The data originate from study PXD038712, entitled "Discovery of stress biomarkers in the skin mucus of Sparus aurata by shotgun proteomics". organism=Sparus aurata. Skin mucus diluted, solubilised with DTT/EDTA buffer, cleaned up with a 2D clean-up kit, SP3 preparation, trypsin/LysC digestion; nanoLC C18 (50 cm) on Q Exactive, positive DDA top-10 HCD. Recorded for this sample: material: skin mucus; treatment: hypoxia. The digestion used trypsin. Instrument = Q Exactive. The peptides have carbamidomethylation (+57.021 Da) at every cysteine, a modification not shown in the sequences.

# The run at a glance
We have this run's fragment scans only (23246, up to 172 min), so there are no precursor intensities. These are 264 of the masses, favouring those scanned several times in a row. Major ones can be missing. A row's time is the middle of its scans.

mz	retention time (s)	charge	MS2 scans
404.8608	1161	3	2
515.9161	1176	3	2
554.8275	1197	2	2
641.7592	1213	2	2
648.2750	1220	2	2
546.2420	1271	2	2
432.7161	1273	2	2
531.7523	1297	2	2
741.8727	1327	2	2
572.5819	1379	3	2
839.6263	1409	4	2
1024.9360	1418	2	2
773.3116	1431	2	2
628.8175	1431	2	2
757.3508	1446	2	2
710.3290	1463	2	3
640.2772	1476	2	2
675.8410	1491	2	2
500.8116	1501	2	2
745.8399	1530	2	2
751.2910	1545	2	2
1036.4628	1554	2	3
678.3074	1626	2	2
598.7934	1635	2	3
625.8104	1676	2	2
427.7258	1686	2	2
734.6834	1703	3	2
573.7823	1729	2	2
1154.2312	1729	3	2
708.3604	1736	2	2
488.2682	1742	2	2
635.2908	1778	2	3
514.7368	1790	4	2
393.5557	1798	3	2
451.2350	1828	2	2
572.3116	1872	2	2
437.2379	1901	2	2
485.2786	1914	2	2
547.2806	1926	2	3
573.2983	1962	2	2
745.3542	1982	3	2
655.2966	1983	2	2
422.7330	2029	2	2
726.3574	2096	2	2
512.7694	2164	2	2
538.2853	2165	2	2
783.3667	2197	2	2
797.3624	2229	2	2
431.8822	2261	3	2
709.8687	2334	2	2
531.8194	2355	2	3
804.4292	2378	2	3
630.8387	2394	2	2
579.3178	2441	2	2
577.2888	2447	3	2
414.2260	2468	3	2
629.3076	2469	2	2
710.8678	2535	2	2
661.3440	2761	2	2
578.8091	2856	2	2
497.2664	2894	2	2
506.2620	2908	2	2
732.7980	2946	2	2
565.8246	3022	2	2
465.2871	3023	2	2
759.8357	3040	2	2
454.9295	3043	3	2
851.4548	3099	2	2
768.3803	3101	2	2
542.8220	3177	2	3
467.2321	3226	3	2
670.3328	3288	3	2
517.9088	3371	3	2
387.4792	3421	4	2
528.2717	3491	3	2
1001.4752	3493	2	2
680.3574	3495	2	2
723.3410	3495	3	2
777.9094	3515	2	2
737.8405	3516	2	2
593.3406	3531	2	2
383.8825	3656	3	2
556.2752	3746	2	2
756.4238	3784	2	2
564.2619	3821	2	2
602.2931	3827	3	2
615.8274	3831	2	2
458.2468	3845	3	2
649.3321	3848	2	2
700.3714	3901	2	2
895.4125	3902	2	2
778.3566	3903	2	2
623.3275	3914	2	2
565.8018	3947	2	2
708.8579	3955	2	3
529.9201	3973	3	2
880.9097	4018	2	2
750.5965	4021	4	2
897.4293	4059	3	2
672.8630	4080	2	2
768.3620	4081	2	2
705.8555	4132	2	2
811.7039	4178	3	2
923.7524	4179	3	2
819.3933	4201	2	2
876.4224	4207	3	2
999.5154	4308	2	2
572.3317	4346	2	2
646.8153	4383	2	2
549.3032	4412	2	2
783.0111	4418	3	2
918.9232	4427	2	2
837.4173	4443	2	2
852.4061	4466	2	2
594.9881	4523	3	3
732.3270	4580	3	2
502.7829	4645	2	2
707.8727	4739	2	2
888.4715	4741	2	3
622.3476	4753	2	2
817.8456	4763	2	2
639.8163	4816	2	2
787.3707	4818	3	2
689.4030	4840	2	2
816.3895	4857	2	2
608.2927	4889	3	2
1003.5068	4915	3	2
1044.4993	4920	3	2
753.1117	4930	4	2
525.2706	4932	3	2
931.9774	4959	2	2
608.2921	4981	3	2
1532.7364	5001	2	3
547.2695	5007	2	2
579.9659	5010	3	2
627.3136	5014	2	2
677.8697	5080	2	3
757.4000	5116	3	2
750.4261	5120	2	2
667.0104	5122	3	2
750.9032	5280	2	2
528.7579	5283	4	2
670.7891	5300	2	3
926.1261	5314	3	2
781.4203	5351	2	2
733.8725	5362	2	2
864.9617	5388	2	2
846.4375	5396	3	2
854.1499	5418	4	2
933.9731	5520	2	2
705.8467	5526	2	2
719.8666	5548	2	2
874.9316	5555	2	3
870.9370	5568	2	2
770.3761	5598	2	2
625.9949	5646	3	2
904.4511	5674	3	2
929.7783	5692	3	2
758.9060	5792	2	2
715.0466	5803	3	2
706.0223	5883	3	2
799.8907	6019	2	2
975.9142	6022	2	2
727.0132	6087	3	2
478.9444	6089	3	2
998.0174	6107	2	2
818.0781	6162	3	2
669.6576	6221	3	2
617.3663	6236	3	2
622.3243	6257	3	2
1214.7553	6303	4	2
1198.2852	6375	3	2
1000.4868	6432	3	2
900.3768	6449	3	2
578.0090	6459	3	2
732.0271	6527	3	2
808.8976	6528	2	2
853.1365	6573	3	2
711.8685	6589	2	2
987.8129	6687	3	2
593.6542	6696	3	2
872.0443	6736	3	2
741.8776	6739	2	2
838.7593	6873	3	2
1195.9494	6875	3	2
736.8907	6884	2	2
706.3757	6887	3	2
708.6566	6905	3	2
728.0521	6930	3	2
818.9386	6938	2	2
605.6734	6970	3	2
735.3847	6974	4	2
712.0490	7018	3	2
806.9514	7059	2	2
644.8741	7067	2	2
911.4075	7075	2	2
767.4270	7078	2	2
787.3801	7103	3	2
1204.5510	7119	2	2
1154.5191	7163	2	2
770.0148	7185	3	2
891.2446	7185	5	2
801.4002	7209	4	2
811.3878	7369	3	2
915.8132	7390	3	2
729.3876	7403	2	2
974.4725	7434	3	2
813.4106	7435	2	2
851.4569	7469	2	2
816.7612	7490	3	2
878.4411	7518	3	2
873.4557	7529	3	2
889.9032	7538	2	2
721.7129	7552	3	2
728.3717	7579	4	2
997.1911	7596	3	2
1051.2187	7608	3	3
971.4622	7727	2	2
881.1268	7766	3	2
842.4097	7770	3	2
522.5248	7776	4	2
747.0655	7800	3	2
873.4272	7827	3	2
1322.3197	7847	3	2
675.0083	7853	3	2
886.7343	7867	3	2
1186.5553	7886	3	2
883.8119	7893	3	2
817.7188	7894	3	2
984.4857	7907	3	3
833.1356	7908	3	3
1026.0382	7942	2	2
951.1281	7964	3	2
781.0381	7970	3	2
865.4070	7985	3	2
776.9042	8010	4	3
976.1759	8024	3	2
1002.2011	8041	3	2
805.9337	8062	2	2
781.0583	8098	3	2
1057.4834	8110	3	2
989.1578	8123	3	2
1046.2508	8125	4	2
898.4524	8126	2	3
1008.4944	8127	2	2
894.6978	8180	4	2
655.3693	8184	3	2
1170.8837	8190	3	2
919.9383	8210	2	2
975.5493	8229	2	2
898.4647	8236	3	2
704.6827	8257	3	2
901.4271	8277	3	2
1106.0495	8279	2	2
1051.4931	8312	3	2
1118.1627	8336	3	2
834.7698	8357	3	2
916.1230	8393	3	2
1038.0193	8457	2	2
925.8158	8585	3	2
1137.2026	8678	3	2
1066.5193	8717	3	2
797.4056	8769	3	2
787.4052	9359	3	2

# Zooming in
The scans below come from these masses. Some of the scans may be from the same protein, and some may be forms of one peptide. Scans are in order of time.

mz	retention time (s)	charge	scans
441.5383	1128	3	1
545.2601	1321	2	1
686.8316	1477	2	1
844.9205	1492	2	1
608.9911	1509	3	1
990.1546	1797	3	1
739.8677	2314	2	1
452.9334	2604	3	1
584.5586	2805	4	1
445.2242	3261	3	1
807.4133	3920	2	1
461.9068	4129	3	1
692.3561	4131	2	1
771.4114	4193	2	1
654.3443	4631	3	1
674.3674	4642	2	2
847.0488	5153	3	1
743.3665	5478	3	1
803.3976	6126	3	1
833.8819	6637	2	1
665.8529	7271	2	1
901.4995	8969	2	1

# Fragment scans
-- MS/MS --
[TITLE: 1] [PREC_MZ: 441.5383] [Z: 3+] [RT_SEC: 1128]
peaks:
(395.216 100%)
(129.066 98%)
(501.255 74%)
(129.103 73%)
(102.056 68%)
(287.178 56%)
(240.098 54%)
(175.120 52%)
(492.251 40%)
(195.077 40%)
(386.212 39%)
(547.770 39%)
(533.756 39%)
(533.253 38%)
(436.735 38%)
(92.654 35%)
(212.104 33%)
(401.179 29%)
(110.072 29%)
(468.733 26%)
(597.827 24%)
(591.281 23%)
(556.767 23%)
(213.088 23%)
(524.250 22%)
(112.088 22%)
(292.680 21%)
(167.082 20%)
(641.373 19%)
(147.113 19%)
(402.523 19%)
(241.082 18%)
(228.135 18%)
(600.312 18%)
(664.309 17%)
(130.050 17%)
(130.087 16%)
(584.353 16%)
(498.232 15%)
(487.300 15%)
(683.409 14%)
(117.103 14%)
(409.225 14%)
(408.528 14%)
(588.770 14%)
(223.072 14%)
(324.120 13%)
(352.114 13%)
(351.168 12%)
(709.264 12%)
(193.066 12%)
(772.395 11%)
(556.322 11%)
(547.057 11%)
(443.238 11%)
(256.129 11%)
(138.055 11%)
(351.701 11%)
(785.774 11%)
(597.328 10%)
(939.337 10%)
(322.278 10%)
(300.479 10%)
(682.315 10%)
Proposed peptide: EQEM(+15.99)SELRER (near certain)
From: Lamin B2 (LMNB2, A0A671Y0Q6)
Annotation: 395.216: y6²⁺ | 501.255: y8-CH4SO²⁺ | 102.056: a1 | 287.178: y4²⁺ | 240.098: b2-H2O | 175.120: y1 | 386.212: y6-H2O²⁺ | 533.756: y8²⁺ M+1 | 533.253: y8²⁺ | 436.735: y7-CH4SO²⁺ | 468.733: y7²⁺ | 524.250: y8-H2O²⁺ | 112.088: Imm-R-NH3 | 241.082: b2-NH3 | 588.770: y9-NH3²⁺ | 772.395: y6-NH3 | 556.322: y4-NH3 | 443.238: y3-NH3 | 351.701: y5²⁺

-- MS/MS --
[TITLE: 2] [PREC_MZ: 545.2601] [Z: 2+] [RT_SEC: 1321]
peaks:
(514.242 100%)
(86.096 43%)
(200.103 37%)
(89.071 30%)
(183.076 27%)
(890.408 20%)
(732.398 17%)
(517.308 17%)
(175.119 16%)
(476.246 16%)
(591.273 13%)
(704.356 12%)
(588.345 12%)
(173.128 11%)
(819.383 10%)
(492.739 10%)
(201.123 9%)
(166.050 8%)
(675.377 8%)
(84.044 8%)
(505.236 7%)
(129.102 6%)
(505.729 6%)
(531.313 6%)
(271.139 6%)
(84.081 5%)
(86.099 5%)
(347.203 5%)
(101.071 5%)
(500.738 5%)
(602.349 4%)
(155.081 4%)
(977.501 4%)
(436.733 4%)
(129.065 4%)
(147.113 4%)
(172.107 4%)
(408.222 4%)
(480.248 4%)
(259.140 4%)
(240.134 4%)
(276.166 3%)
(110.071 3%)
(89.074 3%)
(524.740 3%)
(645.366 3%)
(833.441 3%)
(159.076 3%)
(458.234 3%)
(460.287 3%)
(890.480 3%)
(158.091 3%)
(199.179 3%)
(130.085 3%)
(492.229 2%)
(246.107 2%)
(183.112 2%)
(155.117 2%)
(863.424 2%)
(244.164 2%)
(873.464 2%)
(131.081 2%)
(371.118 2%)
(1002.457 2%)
Proposed peptide: AQADLDEATR (near certain)
From: Lamin B2 (LMNB2, A0A671Y0Q6)
Annotation: 86.096: Imm-L/I | 200.103: b2 | 183.076: b2-NH3 | 175.119: y1 | 476.246: y4 | 591.273: y5 | 704.356: y6 | 819.383: y7 | 84.044: Imm-E-H2O | 271.139: b3 | 347.203: y3 | 101.071: Imm-Q | 500.738: y9-H2O²⁺ | 172.107: a2 | 259.140: y2-NH3 | 276.166: y2 | 458.234: y4-H2O | 158.091: y1-NH3

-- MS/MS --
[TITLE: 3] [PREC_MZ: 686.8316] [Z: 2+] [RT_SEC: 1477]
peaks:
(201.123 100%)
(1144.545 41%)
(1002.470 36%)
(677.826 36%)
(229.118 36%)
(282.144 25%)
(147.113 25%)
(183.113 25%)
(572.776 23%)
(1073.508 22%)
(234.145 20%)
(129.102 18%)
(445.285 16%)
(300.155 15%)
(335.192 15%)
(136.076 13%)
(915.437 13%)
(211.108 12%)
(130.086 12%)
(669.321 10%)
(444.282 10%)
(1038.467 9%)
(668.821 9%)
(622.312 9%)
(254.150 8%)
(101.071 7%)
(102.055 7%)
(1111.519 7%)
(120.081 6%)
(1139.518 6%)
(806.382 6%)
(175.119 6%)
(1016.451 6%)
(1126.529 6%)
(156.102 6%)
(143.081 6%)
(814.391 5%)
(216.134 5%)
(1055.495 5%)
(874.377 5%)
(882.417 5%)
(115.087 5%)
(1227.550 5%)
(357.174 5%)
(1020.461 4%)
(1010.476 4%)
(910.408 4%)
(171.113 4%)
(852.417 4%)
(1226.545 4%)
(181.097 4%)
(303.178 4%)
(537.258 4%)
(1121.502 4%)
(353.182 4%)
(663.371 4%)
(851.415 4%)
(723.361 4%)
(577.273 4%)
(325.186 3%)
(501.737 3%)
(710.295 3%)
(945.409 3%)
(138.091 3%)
Proposed peptide: EVAASTESLQTSK with a sodium ion in place of a proton (+21.982 Da) (unlocalised) (very likely)
From: Keratin 15 (krt94, A0A671TYG0) (or a close relative)
Annotation: 201.123: a2 | 1144.545: y11 | 1002.470: y9 | 677.826: precursor-H2O²⁺ | 229.118: b2 | 282.144: b3-H2O | 147.113: y1 | 572.776: y11²⁺ | 1073.508: y10 | 234.145: y2 | 129.102: y1-H2O | 300.155: b3 | 335.192: y3 | 915.437: y8 | 211.108: b2-H2O | 130.086: y1-NH3 | 1038.467: b10 | 622.312: y12²⁺ | 101.071: Imm-Q | 102.055: a1 | 1111.519: a11 | 1139.518: b11 | 1126.529: y11-H2O | 143.081: int. AA | 814.391: y7 | 216.134: y2-H2O | 1055.495: y10-H2O | 882.417: a9 | 115.087: int. AA-CO | 1227.550: b12 M+1 | 1020.461: b10-H2O | 1010.476: a10 | 910.408: b9 | 171.113: int. VA | 1226.545: b12 | 537.258: y10²⁺ | 1121.502: b11-H2O | 353.182: b4-H2O | 663.371: y6 | 501.737: y9²⁺ | 710.295: b7

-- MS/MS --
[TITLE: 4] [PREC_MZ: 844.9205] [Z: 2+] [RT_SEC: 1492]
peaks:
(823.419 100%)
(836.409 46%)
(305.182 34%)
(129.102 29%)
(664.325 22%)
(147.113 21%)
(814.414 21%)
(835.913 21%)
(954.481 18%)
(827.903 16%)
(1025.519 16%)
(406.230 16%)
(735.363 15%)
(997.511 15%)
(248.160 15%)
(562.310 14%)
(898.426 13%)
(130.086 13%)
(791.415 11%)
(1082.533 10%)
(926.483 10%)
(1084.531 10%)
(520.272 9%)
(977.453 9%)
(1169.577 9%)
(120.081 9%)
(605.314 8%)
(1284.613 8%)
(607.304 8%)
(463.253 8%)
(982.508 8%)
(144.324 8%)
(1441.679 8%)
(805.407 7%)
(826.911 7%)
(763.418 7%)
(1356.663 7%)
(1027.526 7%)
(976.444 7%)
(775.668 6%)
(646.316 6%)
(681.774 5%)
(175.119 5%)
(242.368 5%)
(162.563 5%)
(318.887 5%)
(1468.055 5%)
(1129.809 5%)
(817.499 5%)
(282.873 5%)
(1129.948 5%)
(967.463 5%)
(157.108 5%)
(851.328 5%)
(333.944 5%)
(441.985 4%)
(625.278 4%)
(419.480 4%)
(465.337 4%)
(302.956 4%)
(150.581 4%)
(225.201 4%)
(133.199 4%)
Proposed peptide: RGYAR(+0.98)SVYAGSGGTGTK (very likely); R(+0.98)GYARSVYAGSGGTGTK (long shot)
The site of the modification is ambiguous.
From: Keratin 15 (krt94, A0A671TYG0) (or a close relative)
Annotation (top candidate): 836.409: precursor-NH3²⁺ | 305.182: y3 | 129.102: y1-H2O | 664.325: y8 | 147.113: y1 | 835.913: precursor-H2O²⁺ | 954.481: b8 | 1025.519: b9 | 406.230: y4 | 735.363: y9 | 248.160: y2 | 898.426: y10 | 130.086: y1-NH3 | 791.415: b7 | 1082.533: b10 | 926.483: a8 | 1084.531: y12 | 520.272: y6 | 1169.577: b11 | 605.314: b5 | 607.304: y7 | 463.253: y5 | 1441.679: b15 | 763.418: a7 | 646.316: y8-H2O

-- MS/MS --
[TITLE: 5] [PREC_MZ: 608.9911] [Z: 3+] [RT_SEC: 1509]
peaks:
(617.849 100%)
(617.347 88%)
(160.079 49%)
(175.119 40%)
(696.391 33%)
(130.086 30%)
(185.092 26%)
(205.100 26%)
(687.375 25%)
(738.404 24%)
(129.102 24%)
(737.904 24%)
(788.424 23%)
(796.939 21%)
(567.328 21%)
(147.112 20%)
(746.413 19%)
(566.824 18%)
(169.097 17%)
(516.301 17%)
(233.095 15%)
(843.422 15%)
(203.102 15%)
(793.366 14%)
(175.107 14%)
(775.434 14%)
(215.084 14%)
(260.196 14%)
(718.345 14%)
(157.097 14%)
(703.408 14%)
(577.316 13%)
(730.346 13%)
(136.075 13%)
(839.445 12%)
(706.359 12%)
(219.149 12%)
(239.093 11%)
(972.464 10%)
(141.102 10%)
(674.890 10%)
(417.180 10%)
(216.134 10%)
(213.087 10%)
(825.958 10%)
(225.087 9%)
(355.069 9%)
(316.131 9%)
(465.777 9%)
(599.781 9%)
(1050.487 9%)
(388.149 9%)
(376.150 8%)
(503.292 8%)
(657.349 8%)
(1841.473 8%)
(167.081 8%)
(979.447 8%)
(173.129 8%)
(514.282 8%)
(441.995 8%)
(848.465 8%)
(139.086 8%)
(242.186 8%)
Proposed peptide: unidentified

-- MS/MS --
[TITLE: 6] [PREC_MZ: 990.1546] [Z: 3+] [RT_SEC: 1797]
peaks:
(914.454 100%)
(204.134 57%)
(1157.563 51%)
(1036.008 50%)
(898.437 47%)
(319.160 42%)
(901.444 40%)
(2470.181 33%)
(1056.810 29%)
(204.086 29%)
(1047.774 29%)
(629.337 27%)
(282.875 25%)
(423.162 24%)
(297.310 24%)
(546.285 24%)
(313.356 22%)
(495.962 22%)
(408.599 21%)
Proposed peptide: VGQQQQQTPPPPQQQQQQPAAEGAVN(+0.98)GK (toss-up)
From: Heterogeneous nuclear ribonucleoprotein M (HNRNPM, A0A671YYM3), if the peptide is right
Annotation: 914.454: y10 | 204.134: y2 | 1036.008: y20²⁺ | 898.437: b8 | 319.160: y3 | 546.285: y6

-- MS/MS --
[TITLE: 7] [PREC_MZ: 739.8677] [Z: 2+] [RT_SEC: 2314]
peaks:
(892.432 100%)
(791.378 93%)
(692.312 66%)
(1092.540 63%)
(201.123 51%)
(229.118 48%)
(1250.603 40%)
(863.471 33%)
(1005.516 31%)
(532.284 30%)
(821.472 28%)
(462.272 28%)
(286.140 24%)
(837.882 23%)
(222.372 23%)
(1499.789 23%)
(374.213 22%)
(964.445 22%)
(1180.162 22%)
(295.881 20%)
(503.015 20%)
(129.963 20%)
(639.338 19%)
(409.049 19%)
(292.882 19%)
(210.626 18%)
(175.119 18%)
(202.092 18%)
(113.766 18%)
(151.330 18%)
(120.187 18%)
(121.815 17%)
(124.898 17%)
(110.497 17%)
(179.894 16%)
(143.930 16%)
Proposed peptide: VEGTSLTVCGTGAAR (near certain)
From: GDP-L-fucose synthase (GFUS, A0A671UWY8)
Annotation: 892.432: y9 | 791.378: y8 | 692.312: y7 | 1092.540: y11 | 201.123: a2 | 229.118: b2 | 1250.603: y13 | 1005.516: y10 | 532.284: y6 | 286.140: b3 | 374.213: y4 | 175.119: y1

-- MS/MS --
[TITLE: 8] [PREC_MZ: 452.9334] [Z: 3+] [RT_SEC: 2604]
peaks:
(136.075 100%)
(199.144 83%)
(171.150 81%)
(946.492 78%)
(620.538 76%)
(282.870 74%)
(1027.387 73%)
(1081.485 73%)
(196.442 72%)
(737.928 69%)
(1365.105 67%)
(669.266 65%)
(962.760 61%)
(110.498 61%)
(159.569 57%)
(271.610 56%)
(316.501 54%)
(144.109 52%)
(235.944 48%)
Proposed peptide: VVVITEELRNGK (toss-up)
From: Keratin 15 (krt94, A0A671TYG0) (or a close relative), if the peptide is right
Annotation: 199.144: b2 | 171.150: a2 | 946.492: y8

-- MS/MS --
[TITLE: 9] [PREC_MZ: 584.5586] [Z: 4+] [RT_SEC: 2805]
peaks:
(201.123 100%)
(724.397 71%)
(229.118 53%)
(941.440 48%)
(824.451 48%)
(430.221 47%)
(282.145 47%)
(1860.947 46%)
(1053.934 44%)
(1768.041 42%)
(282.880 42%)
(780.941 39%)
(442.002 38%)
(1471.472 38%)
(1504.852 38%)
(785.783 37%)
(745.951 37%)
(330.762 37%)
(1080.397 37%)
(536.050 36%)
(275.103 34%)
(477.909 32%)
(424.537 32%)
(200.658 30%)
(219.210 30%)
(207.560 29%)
Proposed peptide: EVAASTESLQTSKSEITEIRR (toss-up)
From: Keratin 15 (krt94, A0A671TYG0) (or a close relative), if the peptide is right
Annotation: 201.123: a2 | 724.397: y12²⁺ | 229.118: b2 | 824.451: y14²⁺ | 282.145: b3-H2O | 1860.947: y16-NH3 | 780.941: y13²⁺

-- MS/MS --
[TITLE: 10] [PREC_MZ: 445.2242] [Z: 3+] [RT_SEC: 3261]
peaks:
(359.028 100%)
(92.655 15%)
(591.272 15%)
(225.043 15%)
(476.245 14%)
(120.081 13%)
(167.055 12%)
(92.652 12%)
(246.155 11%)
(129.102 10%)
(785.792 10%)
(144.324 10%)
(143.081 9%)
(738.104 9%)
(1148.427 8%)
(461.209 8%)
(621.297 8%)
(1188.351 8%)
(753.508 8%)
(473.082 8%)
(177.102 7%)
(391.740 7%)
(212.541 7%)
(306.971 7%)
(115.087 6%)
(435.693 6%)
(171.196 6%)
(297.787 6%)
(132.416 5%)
Proposed peptide: ASLEGTLADTEAR (very likely)
From: Keratin 15 (krt94, A0A671TYG0) (or a close relative)
Annotation: 591.272: y5 | 476.245: y4 | 246.155: y2

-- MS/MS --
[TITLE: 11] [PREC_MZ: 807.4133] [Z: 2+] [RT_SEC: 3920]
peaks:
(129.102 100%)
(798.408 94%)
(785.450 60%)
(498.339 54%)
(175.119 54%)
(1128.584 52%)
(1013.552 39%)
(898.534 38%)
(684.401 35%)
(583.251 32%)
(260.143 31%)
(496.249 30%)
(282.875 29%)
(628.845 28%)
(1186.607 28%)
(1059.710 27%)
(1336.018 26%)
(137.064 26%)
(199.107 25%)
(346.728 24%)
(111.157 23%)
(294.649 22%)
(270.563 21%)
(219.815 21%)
Proposed peptide: EPMKDDLTGEPLIR (near certain)
From: Adenylate kinase 2, mitochondrial (AK2, A0A671XBJ9)
Annotation: 798.408: precursor-H2O²⁺ | 785.450: y7 | 498.339: y4 | 175.119: y1 | 1128.584: y10 | 1013.552: y9 | 898.534: y8 | 684.401: y6 | 583.251: b5-H2O | 260.143: int. MK | 628.845: y11²⁺ | 199.107: a2

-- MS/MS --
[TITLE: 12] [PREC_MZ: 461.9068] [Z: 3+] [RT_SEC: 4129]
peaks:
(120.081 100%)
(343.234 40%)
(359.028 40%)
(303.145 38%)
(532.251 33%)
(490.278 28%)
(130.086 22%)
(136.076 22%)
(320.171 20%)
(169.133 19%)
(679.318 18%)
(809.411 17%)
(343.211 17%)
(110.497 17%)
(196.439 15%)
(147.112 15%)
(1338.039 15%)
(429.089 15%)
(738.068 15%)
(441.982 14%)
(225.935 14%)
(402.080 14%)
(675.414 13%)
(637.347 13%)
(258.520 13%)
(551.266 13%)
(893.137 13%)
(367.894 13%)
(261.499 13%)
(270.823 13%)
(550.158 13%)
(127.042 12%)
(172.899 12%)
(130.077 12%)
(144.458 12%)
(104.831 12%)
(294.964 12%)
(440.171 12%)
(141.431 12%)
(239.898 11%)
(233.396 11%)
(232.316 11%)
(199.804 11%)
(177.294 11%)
Proposed peptide: YRPDFNFTPVK (near certain)
From: GDP-L-fucose synthase (GFUS, A0A671UWY8)
Annotation: 120.081: Imm-F | 343.234: y3 | 303.145: b2-NH3 | 532.251: b4 | 130.086: y1-NH3 | 136.076: Imm-Y | 320.171: b2 | 679.318: b5 | 147.112: y1

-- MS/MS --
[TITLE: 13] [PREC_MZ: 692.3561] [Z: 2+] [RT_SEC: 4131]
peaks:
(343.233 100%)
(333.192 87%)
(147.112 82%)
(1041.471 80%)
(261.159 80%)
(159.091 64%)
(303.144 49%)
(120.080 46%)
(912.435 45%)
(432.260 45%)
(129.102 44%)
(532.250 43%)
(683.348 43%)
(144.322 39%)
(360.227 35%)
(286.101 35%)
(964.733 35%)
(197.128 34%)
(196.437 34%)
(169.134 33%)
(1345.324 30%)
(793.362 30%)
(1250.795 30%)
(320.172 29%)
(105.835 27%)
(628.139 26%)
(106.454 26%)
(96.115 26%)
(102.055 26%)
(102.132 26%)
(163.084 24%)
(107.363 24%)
The same neutral mass as scan 12, at another charge and at about the same time. The peaks in common include that scan's b2, b4, y1 and y3.
Proposed peptide: YRPDFNFTPVK (near certain)
From: GDP-L-fucose synthase (GFUS, A0A671UWY8)
Annotation: 343.233: y3 | 147.112: y1 | 1041.471: b8 | 303.144: b2-NH3 | 120.080: Imm-F | 129.102: y1-H2O | 532.250: b4 | 683.348: precursor-H2O²⁺ | 793.362: b6 | 320.172: b2

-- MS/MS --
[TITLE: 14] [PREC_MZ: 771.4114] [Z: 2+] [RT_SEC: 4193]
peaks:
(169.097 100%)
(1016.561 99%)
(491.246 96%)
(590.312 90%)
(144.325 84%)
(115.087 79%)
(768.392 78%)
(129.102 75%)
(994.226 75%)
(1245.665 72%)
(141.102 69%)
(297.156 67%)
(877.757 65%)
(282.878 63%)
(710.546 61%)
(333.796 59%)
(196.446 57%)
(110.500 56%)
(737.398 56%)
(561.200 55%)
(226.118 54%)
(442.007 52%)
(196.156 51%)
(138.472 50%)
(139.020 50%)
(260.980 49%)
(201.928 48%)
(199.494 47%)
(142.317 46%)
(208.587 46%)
Proposed peptide: APQASAAIEIVNETK (very likely)
From: Receptor-type tyrosine-protein phosphatase C (ptprc, A0A671Y4P1)
Annotation: 169.097: b2 | 1016.561: y9 | 491.246: y4 | 590.312: y5 | 129.102: y1-H2O | 1245.665: y12 | 141.102: a2 | 297.156: b3

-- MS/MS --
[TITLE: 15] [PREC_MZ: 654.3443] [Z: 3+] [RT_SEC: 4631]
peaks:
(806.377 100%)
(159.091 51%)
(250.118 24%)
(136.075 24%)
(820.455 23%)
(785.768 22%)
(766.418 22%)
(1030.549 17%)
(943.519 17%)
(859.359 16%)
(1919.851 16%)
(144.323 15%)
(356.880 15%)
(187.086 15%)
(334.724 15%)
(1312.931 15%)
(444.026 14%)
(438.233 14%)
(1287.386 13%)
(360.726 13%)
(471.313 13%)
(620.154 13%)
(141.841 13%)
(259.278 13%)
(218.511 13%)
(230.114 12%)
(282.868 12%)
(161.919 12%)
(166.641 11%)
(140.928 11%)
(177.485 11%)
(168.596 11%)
Proposed peptide: VNGRPLEM(+15.99)VEPATLQYK (toss-up)
From: Small ribosomal subunit protein uS9 (RPS16, A0A671XB65), if the peptide is right
Annotation: 136.075: Imm-Y | 820.455: y7 | 766.418: b7 | 1030.549: y9-H2O | 438.233: y3

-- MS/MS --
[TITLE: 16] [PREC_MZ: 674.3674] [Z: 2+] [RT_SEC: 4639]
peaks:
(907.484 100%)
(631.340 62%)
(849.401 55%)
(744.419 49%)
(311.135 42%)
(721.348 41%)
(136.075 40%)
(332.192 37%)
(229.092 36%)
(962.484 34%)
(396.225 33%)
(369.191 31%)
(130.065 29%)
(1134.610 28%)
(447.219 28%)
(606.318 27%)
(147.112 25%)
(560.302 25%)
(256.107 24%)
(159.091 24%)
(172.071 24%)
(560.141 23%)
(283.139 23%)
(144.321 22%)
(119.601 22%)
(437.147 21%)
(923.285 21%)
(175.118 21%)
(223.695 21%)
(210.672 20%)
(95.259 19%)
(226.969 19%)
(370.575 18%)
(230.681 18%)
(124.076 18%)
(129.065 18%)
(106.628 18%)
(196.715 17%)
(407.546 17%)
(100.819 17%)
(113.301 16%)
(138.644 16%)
Proposed peptide: VNGGIYLAIDNAK (near certain)
From: Keratin 15 (krt94, A0A671TYG0) (or a close relative)
Annotation: 907.484: y8 | 631.340: y6 | 744.419: y7 | 311.135: b4-NH3 | 136.075: Imm-Y | 332.192: y3 | 229.092: int. NGG | 1134.610: y11 | 447.219: y4 | 147.112: y1 | 560.302: y5

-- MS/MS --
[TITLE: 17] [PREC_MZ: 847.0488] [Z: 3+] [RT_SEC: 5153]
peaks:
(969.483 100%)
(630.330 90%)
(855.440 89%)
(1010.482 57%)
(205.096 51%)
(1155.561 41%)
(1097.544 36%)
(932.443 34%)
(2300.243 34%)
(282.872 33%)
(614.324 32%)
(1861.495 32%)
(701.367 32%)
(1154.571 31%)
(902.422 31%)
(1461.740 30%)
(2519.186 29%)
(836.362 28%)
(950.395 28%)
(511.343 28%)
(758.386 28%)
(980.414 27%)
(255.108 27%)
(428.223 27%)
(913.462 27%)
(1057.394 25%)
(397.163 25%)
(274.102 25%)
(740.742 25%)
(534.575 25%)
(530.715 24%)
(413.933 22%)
Proposed peptide: SADMDRGFVGN(+0.98)SFGGAGGPGAGGNNIR (very likely)
From: Heterogeneous nuclear ribonucleoprotein M (HNRNPM, A0A671YYM3)
Annotation: 969.483: y11 | 630.330: y6 | 855.440: y9 | 1010.482: y22²⁺ | 205.096: int. GF | 1097.544: y13 | 932.443: y21²⁺ | 701.367: y7 | 1154.571: y14 | 758.386: y8 | 428.223: y9²⁺ | 274.102: b3

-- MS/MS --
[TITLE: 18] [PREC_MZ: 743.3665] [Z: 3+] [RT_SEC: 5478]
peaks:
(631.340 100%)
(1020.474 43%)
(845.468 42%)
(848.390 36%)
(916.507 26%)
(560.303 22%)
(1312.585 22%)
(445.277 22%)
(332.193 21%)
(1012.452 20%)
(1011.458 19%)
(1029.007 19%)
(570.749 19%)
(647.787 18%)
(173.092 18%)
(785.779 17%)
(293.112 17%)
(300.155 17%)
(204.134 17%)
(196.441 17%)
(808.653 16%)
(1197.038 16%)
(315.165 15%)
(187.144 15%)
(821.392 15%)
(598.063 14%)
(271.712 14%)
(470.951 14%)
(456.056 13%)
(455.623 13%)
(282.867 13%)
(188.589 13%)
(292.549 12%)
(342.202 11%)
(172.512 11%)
Proposed peptide: TAPSARDYSAYEATIADLQGK (very likely)
From: Keratin 15 (krt94, A0A671TYG0) (or a close relative)
Annotation: 631.340: y6 | 1020.474: b10 | 845.468: y8 | 916.507: y9 | 560.303: y5 | 1312.585: b12 | 445.277: y4 | 332.193: y3 | 647.787: b12-H2O²⁺ | 173.092: b2 | 293.112: int. YE | 300.155: int. IAD | 204.134: y2 | 315.165: y3-NH3

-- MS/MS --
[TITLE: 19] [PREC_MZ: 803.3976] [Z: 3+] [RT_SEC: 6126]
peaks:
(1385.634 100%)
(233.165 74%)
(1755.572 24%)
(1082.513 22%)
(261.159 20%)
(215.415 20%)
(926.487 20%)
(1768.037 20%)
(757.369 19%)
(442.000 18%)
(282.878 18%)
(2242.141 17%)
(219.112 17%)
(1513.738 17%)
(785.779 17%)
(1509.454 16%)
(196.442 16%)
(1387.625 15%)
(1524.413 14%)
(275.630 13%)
Proposed peptide: FISTDFALKPSDCPDTELPVR (toss-up)
From: Nardilysin convertase (NRDC, A0A671YTR9), if the peptide is right
Annotation: 1385.634: y12 | 233.165: a2 | 261.159: b2 | 926.487: y8 | 757.369: y13²⁺ | 219.112: int. FA | 1513.738: y13

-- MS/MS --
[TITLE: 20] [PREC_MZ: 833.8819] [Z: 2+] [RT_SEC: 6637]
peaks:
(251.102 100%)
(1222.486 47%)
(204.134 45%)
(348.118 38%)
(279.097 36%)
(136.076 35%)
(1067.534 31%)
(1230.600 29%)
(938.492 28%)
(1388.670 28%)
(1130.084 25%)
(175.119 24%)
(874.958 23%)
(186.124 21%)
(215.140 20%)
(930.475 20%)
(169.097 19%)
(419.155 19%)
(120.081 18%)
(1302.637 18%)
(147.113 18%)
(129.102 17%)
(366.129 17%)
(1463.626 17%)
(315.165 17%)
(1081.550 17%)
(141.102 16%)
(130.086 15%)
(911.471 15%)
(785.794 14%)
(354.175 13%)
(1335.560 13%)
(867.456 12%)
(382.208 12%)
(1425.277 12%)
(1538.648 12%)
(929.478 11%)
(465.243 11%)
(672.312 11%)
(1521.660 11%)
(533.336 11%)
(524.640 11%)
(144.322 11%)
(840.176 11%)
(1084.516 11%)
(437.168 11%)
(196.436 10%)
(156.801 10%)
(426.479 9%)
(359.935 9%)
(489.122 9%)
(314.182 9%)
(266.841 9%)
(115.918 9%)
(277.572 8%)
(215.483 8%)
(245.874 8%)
Proposed peptide: DYSAYEATIADLQGK, carrying a sodium ion in place of a proton (+21.982 Da) at an undetermined site (very likely)
From: Keratin 15 (krt94, A0A671TYG0) (or a close relative)
Annotation: 251.102: a2 | 1222.486: b11 | 204.134: y2 | 348.118: b3-H2O | 279.097: b2 | 136.076: Imm-Y | 1067.534: y10 | 1230.600: y11 | 938.492: y9 | 1388.670: y13 | 186.124: y2-H2O | 215.140: int. TI | 419.155: b4-H2O | 147.113: y1 | 129.102: y1-H2O | 366.129: b3 | 1463.626: b13 | 315.165: y3-NH3 | 130.086: y1-NH3 | 1335.560: b12 | 867.456: y8 | 437.168: b4 | 314.182: y3-H2O

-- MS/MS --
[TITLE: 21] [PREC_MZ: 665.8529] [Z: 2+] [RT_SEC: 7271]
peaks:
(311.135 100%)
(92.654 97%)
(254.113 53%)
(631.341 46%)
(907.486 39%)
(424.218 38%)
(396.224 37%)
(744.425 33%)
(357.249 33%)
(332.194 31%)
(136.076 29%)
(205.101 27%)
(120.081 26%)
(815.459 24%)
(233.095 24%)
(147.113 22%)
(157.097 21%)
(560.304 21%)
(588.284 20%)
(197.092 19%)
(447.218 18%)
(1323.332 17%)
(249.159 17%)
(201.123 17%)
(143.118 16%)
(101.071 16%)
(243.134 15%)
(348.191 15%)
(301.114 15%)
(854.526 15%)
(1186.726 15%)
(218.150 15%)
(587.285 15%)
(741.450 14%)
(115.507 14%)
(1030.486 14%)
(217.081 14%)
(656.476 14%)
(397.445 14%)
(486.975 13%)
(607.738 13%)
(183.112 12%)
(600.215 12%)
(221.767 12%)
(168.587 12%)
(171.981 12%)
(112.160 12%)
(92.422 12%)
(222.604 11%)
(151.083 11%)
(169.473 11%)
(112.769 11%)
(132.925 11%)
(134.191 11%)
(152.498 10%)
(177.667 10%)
Relative to scan 16, this peptide measures about 17.03 Da lighter. Recurring here: scan 16's y1, y3, y4, y5, y6, y7 and y8.
Proposed peptide: VN(-17.03)GGIYLAIDNAK (likely)
From: Keratin 15 (krt94, A0A671TYG0) (or a close relative), if the peptide is right
Annotation: 311.135: b4 | 254.113: b3 | 631.341: y6 | 907.486: y8 | 424.218: b5 | 396.224: a5 | 744.425: y7 | 332.194: y3 | 136.076: Imm-Y | 147.113: y1 | 560.304: y5 | 197.092: b2 | 447.218: y4 | 201.123: y2-NH3 | 348.191: int. YLA | 301.114: int. DNA | 218.150: y2 | 587.285: b6

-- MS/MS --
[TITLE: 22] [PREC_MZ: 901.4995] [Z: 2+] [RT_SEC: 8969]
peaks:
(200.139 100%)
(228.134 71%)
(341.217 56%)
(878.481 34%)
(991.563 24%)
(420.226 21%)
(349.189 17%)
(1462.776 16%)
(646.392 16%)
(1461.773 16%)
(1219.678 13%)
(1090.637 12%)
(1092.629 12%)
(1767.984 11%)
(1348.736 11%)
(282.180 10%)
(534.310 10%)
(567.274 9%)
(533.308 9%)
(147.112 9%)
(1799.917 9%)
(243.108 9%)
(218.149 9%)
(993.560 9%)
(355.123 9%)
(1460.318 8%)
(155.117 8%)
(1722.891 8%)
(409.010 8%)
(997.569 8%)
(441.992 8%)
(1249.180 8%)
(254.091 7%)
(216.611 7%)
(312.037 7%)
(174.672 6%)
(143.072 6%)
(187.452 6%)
Proposed peptide: NLINQEVLTMLLAMAK (near certain)
From: a variant or close relative of Glucose-6-phosphate isomerase (GPI, A0A671TGH4)
Annotation: 200.139: a2 | 228.134: b2 | 341.217: b3 | 878.481: y8 | 991.563: y9 | 420.226: y4 | 349.189: y3 | 1462.776: y13 M+1 | 646.392: y6 | 1461.773: y13 | 1219.678: y11 | 1090.637: y10 | 533.308: y5 | 147.112: y1 | 243.108: int. NQ | 218.149: y2

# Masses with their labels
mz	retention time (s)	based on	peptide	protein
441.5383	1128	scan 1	EQEM(+15.99)SELRER	LMNB2
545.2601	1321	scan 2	AQADLDEATR	LMNB2
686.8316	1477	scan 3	EVAASTESLQTSK + a sodium ion in place of a proton (+21.982 Da) (site open)	krt94 (or a close relative)
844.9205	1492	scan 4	RGYAR(+0.98)SVYAGSGGTGTK (site uncertain)	krt94 (or a close relative)
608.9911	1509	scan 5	unknown	-
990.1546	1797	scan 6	VGQQQQQTPPPPQQQQQQPAAEGAVN(+0.98)GK (uncertain)	HNRNPM, if the peptide is right
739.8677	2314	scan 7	VEGTSLTVCGTGAAR	GFUS
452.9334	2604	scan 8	VVVITEELRNGK (uncertain)	krt94 (or a close relative), if the peptide is right
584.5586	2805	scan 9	EVAASTESLQTSKSEITEIRR (uncertain)	krt94 (or a close relative), if the peptide is right
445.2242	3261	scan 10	ASLEGTLADTEAR	krt94 (or a close relative)
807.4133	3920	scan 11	EPMKDDLTGEPLIR	AK2
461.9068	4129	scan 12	YRPDFNFTPVK	GFUS
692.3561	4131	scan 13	YRPDFNFTPVK	GFUS
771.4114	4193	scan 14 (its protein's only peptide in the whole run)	APQASAAIEIVNETK	ptprc (rests on one peptide)
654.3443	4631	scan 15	VNGRPLEM(+15.99)VEPATLQYK (uncertain)	RPS16, if the peptide is right
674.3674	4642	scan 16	VNGGIYLAIDNAK	krt94 (or a close relative)
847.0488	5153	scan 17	SADMDRGFVGN(+0.98)SFGGAGGPGAGGNNIR	HNRNPM
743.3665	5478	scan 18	TAPSARDYSAYEATIADLQGK	krt94 (or a close relative)
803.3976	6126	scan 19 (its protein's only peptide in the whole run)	FISTDFALKPSDCPDTELPVR (uncertain)	NRDC, if the peptide is right (rests on one peptide)
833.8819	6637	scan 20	DYSAYEATIADLQGK and a sodium ion in place of a proton (+21.982 Da), position not fixed by the fragments	krt94 (or a close relative)
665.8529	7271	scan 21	VN(-17.03)GGIYLAIDNAK (uncertain)	krt94 (or a close relative), if the peptide is right
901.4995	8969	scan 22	NLINQEVLTMLLAMAK	a variant or close relative of GPI

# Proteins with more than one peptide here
- Scans 1 and 2: 2 peptides of Lamin B2 (LMNB2, A0A671Y0Q6). These scans cover residues 107-116 and 340-349 of its 574 residues.
- Scans 3, 4, 10, 16, 18 and 20: 6 peptides of Keratin 15 (krt94, A0A671TYG0). These scans cover residues 36-52, 154-174, 181-193, 315-327 and 352-364 of its 457 residues. Scans 8, 9 and 21 may belong here too.
- Scans 7, 12 and 13: 2 peptides of GDP-L-fucose synthase (GFUS, A0A671UWY8). These scans cover residues 203-217 and 295-305 of its 324 residues.